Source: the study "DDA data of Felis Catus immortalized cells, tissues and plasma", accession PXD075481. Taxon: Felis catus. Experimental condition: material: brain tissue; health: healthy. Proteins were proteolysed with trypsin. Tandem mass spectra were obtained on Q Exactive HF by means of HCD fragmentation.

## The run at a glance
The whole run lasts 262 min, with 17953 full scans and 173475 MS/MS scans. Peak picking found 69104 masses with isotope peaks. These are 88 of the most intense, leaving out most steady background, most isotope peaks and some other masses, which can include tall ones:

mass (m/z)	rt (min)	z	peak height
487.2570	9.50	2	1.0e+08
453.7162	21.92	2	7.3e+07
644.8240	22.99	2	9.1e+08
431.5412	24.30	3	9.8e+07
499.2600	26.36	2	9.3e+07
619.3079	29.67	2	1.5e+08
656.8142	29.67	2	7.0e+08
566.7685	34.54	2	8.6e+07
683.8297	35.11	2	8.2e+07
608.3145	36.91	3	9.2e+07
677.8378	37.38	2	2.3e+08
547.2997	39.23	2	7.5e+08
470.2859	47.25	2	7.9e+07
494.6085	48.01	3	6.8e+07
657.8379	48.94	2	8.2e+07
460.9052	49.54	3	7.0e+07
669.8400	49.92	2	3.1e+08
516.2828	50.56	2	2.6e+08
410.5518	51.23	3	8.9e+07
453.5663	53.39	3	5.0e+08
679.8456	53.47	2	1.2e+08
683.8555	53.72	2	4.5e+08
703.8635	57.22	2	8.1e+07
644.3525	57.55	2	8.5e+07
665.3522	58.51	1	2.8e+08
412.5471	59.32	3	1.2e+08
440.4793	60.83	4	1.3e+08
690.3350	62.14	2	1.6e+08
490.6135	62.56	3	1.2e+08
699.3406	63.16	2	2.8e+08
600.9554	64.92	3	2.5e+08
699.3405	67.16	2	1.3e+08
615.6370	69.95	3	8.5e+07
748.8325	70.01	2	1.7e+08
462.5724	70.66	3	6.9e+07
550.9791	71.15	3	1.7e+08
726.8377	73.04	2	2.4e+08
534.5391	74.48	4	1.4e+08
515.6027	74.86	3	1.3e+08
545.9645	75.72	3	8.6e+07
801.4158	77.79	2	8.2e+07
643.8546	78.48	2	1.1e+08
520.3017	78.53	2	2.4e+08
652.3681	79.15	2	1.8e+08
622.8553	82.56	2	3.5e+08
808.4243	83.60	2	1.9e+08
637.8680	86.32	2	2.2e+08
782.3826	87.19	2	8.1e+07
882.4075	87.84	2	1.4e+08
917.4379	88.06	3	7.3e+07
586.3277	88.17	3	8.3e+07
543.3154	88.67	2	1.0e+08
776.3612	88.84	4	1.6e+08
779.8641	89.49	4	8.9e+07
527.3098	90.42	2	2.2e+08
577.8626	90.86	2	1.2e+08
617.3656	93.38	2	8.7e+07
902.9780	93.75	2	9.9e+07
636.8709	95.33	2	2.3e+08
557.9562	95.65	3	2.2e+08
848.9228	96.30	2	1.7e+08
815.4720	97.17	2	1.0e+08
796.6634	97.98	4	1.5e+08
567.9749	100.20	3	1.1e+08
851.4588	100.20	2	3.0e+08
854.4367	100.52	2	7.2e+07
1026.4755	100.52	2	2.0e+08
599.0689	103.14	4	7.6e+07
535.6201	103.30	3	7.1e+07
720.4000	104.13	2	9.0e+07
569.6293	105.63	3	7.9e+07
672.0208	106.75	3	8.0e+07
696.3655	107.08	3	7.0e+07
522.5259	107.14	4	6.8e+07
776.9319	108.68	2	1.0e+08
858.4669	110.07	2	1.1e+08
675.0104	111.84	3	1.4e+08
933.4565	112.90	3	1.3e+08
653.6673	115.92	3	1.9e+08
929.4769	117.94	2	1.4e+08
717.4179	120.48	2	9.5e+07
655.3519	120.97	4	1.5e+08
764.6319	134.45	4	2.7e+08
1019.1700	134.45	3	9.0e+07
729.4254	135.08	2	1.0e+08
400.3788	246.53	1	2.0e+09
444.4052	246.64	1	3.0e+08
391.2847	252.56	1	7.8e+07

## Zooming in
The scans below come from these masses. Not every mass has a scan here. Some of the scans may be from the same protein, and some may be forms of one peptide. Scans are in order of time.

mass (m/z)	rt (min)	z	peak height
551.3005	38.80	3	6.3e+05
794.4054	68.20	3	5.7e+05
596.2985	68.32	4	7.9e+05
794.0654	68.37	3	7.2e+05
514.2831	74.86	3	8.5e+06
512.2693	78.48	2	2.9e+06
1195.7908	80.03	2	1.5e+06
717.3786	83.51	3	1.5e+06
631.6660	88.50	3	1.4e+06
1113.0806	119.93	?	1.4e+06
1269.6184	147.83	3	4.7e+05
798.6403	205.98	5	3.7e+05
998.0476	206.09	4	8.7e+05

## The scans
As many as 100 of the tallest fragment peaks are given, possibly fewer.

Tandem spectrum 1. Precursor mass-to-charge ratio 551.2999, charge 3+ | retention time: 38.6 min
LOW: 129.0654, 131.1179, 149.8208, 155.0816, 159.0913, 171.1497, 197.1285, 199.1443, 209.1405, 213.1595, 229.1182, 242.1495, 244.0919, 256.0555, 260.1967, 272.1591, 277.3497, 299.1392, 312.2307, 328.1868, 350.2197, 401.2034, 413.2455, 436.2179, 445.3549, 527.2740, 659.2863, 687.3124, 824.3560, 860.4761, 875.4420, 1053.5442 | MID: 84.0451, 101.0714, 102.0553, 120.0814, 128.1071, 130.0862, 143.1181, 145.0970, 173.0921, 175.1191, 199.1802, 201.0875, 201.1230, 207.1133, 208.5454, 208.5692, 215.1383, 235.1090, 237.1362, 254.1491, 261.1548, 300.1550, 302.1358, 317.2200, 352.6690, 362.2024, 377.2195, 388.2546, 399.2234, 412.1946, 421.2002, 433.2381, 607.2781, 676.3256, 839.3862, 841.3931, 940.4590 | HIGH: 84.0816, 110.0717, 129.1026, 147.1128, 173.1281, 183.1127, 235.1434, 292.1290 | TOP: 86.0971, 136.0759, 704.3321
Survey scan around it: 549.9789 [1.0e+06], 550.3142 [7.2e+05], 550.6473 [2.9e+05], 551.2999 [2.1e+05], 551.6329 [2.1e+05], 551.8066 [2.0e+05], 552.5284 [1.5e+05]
Ions assigned: immonium E-H2O 84.0451, immonium L/I 86.0971, immonium E 102.0553, immonium H 110.0717, a2 173.1281, y1 175.1191, b2-H2O 183.1127, b2 201.1230, b3-H2O 254.1491, b3 272.1591, internal AEV 300.1550, internal TAE 302.1358, internal VVL 312.2307, internal EVV 328.1868, internal LVH 350.2197, y8++ 352.6690, internal AEVV 399.2234, b4 401.2034, y9-H2O++ 412.1946, y9++ 421.2002, y4 436.2179, y11++ 527.2740, y7 607.2781, y8-NH3 687.3124, y8 704.3321, y9-NH3 824.3560, y9 841.3931, y10 940.4590, y11 1053.5442
Candidate sequences:
  VTAEVVLVHPGGGSSSR, 99%
From: Dolichyl-diphosphooligosaccharide--protein glycosyltransferase subunit 1 (RPN1, A0ABI7X044)

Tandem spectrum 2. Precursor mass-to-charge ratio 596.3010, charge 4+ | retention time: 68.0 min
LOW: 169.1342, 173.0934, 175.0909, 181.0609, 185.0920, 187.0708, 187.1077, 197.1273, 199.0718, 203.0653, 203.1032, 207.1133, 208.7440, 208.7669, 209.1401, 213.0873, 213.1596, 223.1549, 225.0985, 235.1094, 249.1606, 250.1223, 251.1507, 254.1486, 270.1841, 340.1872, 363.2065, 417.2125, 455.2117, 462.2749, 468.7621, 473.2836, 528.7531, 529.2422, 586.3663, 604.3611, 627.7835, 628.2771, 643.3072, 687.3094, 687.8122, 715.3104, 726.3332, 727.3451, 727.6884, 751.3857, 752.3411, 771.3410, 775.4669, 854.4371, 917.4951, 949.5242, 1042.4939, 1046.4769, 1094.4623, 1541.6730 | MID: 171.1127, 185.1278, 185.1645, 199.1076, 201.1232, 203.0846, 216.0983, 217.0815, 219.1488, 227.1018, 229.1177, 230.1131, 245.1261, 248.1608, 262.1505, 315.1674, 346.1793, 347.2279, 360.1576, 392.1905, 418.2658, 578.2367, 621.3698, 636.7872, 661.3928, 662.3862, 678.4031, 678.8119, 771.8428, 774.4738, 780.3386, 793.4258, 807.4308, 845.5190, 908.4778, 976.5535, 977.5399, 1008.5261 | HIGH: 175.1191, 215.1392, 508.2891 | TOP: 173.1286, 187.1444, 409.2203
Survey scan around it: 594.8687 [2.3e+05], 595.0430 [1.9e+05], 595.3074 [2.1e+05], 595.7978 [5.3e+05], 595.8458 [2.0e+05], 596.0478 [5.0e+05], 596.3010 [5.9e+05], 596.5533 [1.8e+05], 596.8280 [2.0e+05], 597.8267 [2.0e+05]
Ions assigned: internal GL 171.1127, a2 173.1286, y1 175.1191, internal LV-CO 185.1645, internal EG 187.0708, internal SE-H2O 199.0718, internal PE-CO 199.1076, b2 201.1232, internal SD 203.0653, internal FS-CO 207.1133, internal LV 213.1596, internal SE 217.0815, internal PE 227.1018, internal LD 229.1177, internal FS 235.1094, y2-NH3 245.1261, y2 262.1505, a3 270.1841, internal LPE 340.1872, y3-NH3 392.1905, y3 409.2203, b8-NH3++ 455.2117, y4 508.2891, y5 621.3698, y6 678.4031, y19+++ 727.3451, b7-H2O 793.4258, y7 807.4308, y8 908.4778
Candidate sequences:
  SLPELDRDKSDSETEGLVFSR via the M+2 peak, 90%
From: FERM domain-containing protein (EPB41L1, A0ABI7ZQX0)

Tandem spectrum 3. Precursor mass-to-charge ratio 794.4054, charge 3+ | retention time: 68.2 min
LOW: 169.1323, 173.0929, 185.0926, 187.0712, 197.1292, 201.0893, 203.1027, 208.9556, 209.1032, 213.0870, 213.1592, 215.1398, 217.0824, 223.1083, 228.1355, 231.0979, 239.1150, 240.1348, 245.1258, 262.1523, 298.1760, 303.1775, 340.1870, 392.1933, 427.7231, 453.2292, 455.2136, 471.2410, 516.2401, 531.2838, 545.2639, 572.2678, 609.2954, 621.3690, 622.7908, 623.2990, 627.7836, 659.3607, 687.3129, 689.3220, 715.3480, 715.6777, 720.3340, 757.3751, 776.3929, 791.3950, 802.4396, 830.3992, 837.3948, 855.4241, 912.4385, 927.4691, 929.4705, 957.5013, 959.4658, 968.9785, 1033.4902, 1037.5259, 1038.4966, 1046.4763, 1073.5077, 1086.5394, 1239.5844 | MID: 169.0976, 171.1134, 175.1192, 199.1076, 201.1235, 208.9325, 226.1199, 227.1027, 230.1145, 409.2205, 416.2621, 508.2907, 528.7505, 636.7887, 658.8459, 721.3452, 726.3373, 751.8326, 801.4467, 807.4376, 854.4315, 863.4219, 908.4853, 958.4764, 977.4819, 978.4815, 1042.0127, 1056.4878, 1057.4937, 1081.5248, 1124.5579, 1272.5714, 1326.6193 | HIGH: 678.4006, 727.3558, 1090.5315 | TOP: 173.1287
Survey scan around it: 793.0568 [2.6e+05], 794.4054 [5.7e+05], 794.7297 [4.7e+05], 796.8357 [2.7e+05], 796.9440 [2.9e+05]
Ions assigned: internal GL 171.1134, a2 173.1287, y1 175.1192, internal EG 187.0712, internal PE-CO 199.1076, b2 201.1235, internal ET-CO 203.1027, internal ET-H2O 213.0870, internal LV 213.1592, internal SE 217.0824, internal PE 227.1027, internal ET 231.0979, y2-NH3 245.1258, y2 262.1523, b3 298.1760, internal LPE 340.1870, y3-NH3 392.1933, y3 409.2205, b8-NH3++ 455.2136, y4 508.2907, y5 621.3690, y6 678.4006, y19+++ 727.3558, y7 807.4376, y15-H2O++ 854.4315, y15++ 863.4219, y8 908.4853, y17-NH3++ 968.9785, y17++ 977.4819, y18-NH3++ 1033.4902, y9 1037.5259, y18++ 1042.0127, y19-H2O++ 1081.5248, y19++ 1090.5315, y10 1124.5579, y11 1239.5844, y12 1326.6193
Candidate sequences:
  SLPELDRDKSDSETEGLVFSR via the M+1 peak, 99%
From: FERM domain-containing protein (EPB41L1, A0ABI7ZQX0)

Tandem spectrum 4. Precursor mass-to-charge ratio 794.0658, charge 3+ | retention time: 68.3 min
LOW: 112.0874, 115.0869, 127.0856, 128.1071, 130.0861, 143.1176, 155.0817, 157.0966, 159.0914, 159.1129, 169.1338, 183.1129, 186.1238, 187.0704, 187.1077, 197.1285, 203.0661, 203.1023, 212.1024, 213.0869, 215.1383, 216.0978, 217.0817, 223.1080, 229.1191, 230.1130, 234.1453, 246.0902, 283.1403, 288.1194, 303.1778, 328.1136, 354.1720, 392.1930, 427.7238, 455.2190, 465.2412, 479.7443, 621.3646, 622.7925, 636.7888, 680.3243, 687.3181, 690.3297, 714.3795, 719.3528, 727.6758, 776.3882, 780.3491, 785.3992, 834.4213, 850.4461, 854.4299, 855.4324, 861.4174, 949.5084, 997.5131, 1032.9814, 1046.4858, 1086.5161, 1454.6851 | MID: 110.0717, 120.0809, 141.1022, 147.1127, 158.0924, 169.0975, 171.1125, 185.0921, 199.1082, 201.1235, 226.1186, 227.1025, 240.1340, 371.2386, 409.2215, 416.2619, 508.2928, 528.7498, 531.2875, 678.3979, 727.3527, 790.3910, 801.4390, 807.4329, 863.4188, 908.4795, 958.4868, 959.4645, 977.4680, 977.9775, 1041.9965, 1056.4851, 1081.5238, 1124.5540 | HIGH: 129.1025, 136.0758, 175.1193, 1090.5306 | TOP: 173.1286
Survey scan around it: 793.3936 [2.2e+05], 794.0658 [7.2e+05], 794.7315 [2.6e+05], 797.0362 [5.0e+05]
Ions assigned: immonium R-NH3 112.0874, immonium F 120.0809, internal GL-CO 143.1176, y1-NH3 158.0924, internal GL 171.1125, a2 173.1286, y1 175.1193, b2-H2O 183.1129, internal EG 187.0704, internal PE-CO 199.1082, b2 201.1235, internal SD 203.0661, internal SE 217.0817, internal PE 227.1025, internal LD 229.1191, internal TEG 288.1194, y3-NH3 392.1930, y3 409.2215, b8-NH3++ 455.2190, y4 508.2928, y5 621.3646, y6 678.3979, y13-NH3++ 719.3528, y19+++ 727.3527, y7 807.4329, y15-H2O++ 854.4299, y15++ 863.4188, y8 908.4795, y17++ 977.4680, b18-NH3++ 977.9775, y18-H2O++ 1032.9814, y18++ 1041.9965, y19-H2O++ 1081.5238, y19++ 1090.5306, y10 1124.5540, y13 1454.6851
Candidate sequences:
  SLPELDRDKSDSETEGLVFSR, 99%
From: FERM domain-containing protein (EPB41L1, A0ABI7ZQX0)

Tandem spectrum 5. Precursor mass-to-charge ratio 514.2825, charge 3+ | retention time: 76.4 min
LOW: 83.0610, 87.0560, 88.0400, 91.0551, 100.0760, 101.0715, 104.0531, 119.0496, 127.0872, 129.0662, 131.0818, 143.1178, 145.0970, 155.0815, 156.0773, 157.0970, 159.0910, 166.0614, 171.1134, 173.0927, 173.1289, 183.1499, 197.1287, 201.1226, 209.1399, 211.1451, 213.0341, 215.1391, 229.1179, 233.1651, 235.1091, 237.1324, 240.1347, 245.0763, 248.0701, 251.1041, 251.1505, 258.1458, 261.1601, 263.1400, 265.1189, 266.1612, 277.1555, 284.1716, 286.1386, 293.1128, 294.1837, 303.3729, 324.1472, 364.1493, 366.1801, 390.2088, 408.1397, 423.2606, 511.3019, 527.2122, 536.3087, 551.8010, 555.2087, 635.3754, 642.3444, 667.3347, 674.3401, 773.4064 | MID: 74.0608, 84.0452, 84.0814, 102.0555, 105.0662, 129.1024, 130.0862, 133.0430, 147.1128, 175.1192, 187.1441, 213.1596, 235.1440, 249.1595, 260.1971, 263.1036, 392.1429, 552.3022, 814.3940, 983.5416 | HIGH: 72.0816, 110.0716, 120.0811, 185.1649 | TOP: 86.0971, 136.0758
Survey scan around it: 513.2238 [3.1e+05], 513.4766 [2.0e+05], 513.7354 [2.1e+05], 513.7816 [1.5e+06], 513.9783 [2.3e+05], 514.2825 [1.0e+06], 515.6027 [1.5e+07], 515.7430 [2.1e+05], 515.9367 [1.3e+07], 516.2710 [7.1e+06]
Ions assigned: immonium V 72.0816, y1++ 74.0608, immonium E-H2O 84.0452, immonium K-NH3 84.0814, immonium L/I 86.0971, a1 102.0555, immonium F 120.0811, y1-H2O 129.1024, y1-NH3 130.0862, immonium Y 136.0758, y1 147.1128, internal VG 157.0970, internal VT-CO 173.1289, internal VT 201.1226, internal EV 229.1179, internal LF-CO 233.1651, b2-H2O 240.1347, b2 258.1458, internal LF 261.1601, b5-H2O++ 263.1400, internal TY 265.1189, y2-NH3 277.1555, internal VGE 286.1386, y2 294.1837, y4 536.3087, y5 635.3754, b6 642.3444
Candidate sequences:
  EKVGEVTYVELFK, 25%
From: RRM domain-containing protein (MYEF2, A0ABI7X9M1), if the peptide is right

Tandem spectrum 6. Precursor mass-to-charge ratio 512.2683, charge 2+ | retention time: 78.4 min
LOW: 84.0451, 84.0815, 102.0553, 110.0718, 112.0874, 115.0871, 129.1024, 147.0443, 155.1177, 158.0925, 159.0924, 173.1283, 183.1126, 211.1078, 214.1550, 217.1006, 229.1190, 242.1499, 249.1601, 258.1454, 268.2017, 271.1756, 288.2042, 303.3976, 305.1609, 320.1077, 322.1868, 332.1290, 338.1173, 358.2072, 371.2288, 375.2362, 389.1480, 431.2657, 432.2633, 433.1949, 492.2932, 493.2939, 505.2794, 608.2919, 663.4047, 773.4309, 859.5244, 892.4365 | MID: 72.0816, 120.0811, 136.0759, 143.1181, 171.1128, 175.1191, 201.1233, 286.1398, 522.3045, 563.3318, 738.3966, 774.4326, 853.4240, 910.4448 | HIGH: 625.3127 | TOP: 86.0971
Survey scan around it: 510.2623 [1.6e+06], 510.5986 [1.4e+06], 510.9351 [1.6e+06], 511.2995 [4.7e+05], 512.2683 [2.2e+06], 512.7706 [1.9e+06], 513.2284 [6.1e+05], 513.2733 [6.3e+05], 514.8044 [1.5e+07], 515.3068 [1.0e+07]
Ions assigned: immonium L/I 86.0971, immonium R-NH3 112.0874, immonium F 120.0811, a2 143.1181, y1-NH3 158.0925, b2 171.1128, internal SL-CO 173.1283, y1 175.1191, internal SL-H2O 183.1126, internal SL 201.1233, internal IC 217.1006, internal DI 229.1190, a3 258.1454, y2-NH3 271.1756, b3 286.1398, y2 288.2042, internal CFS-H2O 320.1077, internal DIC 332.1290, internal CFS 338.1173, y3-NH3 358.2072, y3 375.2362, internal GDIC 389.1480, y4-NH3 505.2794, y4 522.3045, y5-NH3 608.2919, y5 625.3127, y6 738.3966, y7 853.4240, y8-H2O 892.4365, y8 910.4448
Candidate sequences:
  LGDICFSLR, 99%
From: Synaptotagmin (SYT1, A0ABI7X330)

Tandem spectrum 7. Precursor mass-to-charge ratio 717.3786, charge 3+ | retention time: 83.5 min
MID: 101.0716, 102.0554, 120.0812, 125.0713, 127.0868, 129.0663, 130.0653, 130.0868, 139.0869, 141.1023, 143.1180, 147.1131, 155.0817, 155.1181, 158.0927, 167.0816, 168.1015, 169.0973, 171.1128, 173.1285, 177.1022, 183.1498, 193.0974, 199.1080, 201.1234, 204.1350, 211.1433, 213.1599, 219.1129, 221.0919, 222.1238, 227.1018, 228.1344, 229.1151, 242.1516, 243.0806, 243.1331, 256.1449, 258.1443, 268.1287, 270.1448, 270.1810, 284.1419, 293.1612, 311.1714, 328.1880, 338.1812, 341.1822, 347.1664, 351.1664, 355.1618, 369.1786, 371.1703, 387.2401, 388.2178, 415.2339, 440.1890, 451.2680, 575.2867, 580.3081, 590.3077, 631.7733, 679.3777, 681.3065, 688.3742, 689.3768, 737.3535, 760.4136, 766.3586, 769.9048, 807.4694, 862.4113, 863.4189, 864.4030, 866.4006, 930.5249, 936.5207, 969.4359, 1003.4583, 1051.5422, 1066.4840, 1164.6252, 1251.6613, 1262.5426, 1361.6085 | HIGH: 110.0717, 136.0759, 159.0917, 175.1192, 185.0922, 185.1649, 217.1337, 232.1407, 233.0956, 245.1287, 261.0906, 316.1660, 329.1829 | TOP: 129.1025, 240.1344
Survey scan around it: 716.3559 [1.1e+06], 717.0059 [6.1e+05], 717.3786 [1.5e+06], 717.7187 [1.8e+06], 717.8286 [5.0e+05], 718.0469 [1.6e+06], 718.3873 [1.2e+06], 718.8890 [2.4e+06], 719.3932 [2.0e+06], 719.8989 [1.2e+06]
Ions assigned: a1 102.0554, immonium Y 136.0759, y1-NH3 158.0927, immonium W 159.0917, y1 175.1192, b2-H2O 240.1344, b2 258.1443, b3-H2O 311.1714, b3 329.1829, y2 338.1812, internal PWS 371.1703, y3 451.2680, y4 580.3081, y5 679.3777, y13++ 769.9048, y6 807.4694, y7 936.5207, y8 1051.5422, y9 1164.6252, y10 1251.6613
Candidate sequences:
  EKAPWSSLSIDEKVELYR, 99%
From: Cytochrome c oxidase subunit 4 (COX4I1, A0ABI7WGZ5)

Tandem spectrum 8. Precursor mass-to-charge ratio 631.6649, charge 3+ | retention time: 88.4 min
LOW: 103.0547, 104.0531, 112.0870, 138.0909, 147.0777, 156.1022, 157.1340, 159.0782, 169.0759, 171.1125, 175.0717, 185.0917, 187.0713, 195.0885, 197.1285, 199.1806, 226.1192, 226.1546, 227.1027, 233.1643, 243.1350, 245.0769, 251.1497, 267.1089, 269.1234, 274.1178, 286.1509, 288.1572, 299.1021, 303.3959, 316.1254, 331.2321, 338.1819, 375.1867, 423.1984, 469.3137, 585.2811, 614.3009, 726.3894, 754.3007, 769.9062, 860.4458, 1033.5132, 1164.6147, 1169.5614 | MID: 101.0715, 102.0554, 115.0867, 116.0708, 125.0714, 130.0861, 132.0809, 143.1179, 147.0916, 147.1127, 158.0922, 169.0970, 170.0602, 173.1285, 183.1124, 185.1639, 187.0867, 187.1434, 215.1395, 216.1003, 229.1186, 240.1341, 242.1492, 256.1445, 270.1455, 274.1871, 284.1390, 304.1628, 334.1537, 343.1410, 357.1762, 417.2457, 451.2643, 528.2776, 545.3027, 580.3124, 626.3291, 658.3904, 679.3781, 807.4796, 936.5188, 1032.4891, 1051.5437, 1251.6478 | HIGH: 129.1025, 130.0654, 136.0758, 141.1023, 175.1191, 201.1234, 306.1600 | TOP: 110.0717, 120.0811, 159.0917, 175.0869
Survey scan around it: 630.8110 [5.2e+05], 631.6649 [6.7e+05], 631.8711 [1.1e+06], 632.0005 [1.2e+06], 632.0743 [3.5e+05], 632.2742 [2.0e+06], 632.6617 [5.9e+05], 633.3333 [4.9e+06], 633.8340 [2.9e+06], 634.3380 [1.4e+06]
Relative to scan 7, the neutral mass is about 257.14 Da lighter. Shared peaks include that scan's y4, y5, y6, y7, y8, y9, y10 and y13++.
Ions assigned: immonium E 102.0554, immonium R-NH3 112.0870, immonium Y 136.0758, a2 141.1023, y1-NH3 158.0922, immonium W 159.0917, b2 169.0970, y1 175.1191, internal SSL-H2O 270.1455, internal SSL 288.1572, y2 338.1819, internal SSLS 375.1867, y3 451.2643, y4 580.3124, y10++ 626.3291, y5 679.3781, y12++ 726.3894, y13++ 769.9062, y6 807.4796, y7 936.5188, y8-H2O 1033.5132, y8 1051.5437, y9 1164.6147, y10 1251.6478
Candidate sequences:
  APWSSLSIDEKVELYR, 99%
From: Cytochrome c oxidase subunit 4 (COX4I1, A0ABI7WGZ5)

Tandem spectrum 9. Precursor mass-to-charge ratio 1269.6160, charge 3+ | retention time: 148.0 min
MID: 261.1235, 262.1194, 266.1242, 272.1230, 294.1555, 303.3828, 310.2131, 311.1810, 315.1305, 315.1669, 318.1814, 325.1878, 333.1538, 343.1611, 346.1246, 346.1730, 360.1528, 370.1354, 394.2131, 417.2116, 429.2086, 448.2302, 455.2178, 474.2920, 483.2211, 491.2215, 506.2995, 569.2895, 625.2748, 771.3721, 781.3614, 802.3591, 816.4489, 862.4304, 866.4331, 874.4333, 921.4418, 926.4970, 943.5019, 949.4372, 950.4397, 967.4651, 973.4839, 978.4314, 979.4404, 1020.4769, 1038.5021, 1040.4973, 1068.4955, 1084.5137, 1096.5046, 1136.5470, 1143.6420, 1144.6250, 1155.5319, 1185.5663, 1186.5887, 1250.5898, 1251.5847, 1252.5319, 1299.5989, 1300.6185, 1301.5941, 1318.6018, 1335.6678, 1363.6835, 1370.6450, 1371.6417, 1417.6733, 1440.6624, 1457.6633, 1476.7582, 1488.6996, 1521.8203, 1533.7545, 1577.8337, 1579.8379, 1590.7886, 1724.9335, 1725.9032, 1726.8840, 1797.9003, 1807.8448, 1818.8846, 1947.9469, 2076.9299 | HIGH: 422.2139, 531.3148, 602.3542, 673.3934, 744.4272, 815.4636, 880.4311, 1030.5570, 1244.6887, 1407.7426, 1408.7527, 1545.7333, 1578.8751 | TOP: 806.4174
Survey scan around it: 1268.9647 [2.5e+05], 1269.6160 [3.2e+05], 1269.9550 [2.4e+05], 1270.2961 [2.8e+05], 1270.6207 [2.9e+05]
Ions assigned: internal EGK 315.1669, internal GGLD 343.1611, y6-H2O++ 346.1730, internal FDP 360.1528, b6-NH3++ 429.2086, y3-H2O 448.2302, y7 806.4174, b6 874.4333, y8 921.4418, b7 973.4839, y9 1068.4955, b8 1136.5470, y10 1155.5319, b21-H2O++ 1186.5887, b9 1250.5898, y11-H2O 1300.6185, y11-NH3 1301.5941, y11 1318.6018, b10 1363.6835, y12 1417.6733, b11 1476.7582, y13 1488.6996, b12 1533.7545, y14 1545.7333, b13 1590.7886, b32-H2O++ 1807.8448, b15 1818.8846, b16 1947.9469
Candidate sequences:
  RFFPYYVYNIIGGLDEEGKGAVYSFDPVGSYQR, 99%
From: Proteasome subunit beta (PSMB1, A0ABI7YW52)

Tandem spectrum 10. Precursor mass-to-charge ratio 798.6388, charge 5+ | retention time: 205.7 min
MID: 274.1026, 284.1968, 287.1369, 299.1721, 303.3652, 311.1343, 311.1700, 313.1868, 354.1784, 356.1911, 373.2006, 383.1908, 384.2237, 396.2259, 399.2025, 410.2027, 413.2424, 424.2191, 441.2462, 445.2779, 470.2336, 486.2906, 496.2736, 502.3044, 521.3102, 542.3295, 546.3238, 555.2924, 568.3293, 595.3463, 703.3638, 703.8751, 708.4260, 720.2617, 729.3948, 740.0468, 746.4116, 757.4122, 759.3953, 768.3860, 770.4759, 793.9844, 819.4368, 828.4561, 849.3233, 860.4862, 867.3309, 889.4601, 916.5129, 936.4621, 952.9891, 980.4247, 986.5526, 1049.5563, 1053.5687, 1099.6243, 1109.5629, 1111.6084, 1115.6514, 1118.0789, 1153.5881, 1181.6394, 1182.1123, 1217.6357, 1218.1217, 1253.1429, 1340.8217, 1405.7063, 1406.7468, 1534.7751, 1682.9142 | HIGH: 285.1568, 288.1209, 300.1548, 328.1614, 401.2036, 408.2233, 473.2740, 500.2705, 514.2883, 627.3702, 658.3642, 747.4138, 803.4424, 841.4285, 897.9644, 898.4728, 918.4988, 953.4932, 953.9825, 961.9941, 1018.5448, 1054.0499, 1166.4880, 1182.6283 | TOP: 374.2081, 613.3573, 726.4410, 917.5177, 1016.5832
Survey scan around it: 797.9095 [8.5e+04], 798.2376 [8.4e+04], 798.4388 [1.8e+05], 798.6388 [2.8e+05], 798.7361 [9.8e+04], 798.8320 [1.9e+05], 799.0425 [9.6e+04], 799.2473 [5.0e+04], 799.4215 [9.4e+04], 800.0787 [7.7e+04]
Ions assigned: internal ALV 284.1968, internal VGQ 285.1568, internal QVA 299.1721, internal DAL 300.1548, internal QAL 313.1868, internal AGAQ 328.1614, internal GQVA 356.1911, internal PYL 374.2081, internal VGQV 384.2237, internal LGPQ 396.2259, internal LTDA 401.2036, y3 408.2233, internal QALQ 441.2462, internal LVPY 473.2740, a5 486.2906, b5-H2O 496.2736, internal LQLF 502.3044, b5 514.2883, y4 521.3102, b6 627.3702, y13++ 703.3638, b7-H2O 708.4260, b7 726.4410, y6-NH3 729.3948, y6 746.4116, y6 isotope 747.4138, y7 803.4424, y15++ 841.4285, y16-NH3++ 889.4601, y16++ 897.9644, y16++ isotope 898.4728, y8 916.5129, y8 isotope 917.5177, y17-H2O++ 952.9891, y17-NH3++ 953.4932, y17++ 961.9941, b9 986.5526, y18++ 1018.5448, y9 1053.5687, y19++ 1054.0499, b10 1099.6243, y20-NH3++ 1109.5629, y20++ 1118.0789, y21++ 1153.5881, y11 1181.6394, y22++ 1182.1123, y23++ 1217.6357, y24++ 1253.1429, y13 1405.7063, y14 1534.7751
Candidate sequences:
  ILTDALVPYLVGQVAAGAQALQLFESHAGHLGPQLFNK via the M+2 peak, 95%
  ILTDALVPYLVGQ(deam)VAAGAQALQLFESHAGHLGPQLFNK via the M+1 peak, 5%
A deamidated peptide is hard to tell from a heavier isotope of the unmodified one.
From: Uroporphyrinogen decarboxylase (UROD, A0ABI7ZV93)

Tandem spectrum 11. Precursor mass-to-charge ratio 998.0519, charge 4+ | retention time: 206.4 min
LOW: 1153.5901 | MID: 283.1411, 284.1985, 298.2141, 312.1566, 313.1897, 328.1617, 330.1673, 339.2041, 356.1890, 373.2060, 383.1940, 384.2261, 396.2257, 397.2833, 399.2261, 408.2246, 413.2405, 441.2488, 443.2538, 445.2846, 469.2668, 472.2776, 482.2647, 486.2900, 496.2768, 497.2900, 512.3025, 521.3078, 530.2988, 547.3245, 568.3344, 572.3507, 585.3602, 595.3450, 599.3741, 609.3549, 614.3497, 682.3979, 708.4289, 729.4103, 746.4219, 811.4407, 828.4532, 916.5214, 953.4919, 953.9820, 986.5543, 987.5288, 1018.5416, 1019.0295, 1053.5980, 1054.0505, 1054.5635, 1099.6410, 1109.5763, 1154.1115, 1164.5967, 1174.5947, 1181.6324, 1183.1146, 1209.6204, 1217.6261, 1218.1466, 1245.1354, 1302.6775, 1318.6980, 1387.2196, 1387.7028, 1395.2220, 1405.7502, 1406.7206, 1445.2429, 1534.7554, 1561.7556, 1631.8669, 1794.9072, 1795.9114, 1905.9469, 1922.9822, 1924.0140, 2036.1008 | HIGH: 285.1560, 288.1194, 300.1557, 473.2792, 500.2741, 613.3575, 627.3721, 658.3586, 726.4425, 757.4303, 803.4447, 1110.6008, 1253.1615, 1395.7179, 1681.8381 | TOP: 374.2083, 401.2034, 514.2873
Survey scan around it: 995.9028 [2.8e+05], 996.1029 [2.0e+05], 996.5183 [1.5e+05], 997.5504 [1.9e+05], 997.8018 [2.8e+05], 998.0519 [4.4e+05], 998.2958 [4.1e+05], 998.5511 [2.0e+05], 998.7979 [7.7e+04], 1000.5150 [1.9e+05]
Ions assigned: internal GPQ 283.1411, internal ALV 284.1985, internal VGQ 285.1560, internal TDA 288.1194, internal DAL 300.1557, internal LTD-H2O 312.1566, internal AGAQ 328.1617, internal LTD 330.1673, internal PQL 339.2041, internal PYL 374.2083, internal VGQV 384.2261, internal LGPQ 396.2257, internal DALV 399.2261, internal LTDA 401.2034, y3 408.2246, b4 443.2538, a5 486.2900, b5-H2O 496.2768, b5 514.2873, y4 521.3078, internal PYLVG 530.2988, a6 599.3741, b6-H2O 609.3549, b6 627.3721, internal PYLVGQ 658.3586, b7-H2O 708.4289, b7 726.4425, y6 746.4219, y7 803.4447, y8 916.5214, y17-NH3++ 953.4919, b9 986.5543, y18++ 1018.5416, y9 1053.5980, y19++ 1054.0505, b10 1099.6410, y20-NH3++ 1109.5763, y10 1110.6008, y21++ 1153.5901, y11-NH3 1164.5967, y11 1181.6324, y23++ 1217.6261, y24++ 1253.1615, y25++ 1302.6775, y12 1318.6980, y13-H2O 1387.7028, y27++ 1395.2220, y27++ isotope 1395.7179, y13 1405.7502, y14 1534.7554, y15 1681.8381, y16 1794.9072, y16 isotope 1795.9114, y17-NH3 1905.9469, y17 1922.9822, y18 2036.1008
Candidate sequences:
  ILTDALVPYLVGQVAAGAQALQLFESHAGHLGPQLFNK via the M+2 peak, 80%
  ILTDALVPYLVGQ(deam)VAAGAQALQLFESHAGHLGPQLFNK via the M+1 peak, 20%
A deamidated peptide is hard to tell from a heavier isotope of the unmodified one.
From: Uroporphyrinogen decarboxylase (UROD, A0ABI7ZV93)

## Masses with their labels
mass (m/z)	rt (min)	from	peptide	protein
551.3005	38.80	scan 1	VTAEVVLVHPGGGSSSR	RPN1
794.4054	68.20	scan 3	SLPELDRDKSDSETEGLVFSR via the M+1 peak	EPB41L1
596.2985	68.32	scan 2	SLPELDRDKSDSETEGLVFSR via the M+2 peak	EPB41L1
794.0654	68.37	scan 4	SLPELDRDKSDSETEGLVFSR	EPB41L1
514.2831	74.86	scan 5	EKVGEVTYVELFK (only a guess)	MYEF2, if the peptide is right
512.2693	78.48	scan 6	LGDICFSLR	SYT1
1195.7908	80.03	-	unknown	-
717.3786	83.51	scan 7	EKAPWSSLSIDEKVELYR	COX4I1
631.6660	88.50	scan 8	APWSSLSIDEKVELYR	COX4I1
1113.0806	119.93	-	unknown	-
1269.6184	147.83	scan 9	RFFPYYVYNIIGGLDEEGKGAVYSFDPVGSYQR	PSMB1
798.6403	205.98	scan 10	ILTDALVPYLVGQVAAGAQALQLFESHAGHLGPQLFNK via the M+2 peak	UROD
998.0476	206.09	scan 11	ILTDALVPYLVGQVAAGAQALQLFESHAGHLGPQLFNK via the M+2 peak (uncertain)	UROD

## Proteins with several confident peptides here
- Scans 7 and 8: 2 peptides of Cytochrome c oxidase subunit 4 (COX4I1, A0ABI7WGZ5). These scans cover residues 75-92 of its 178 residues.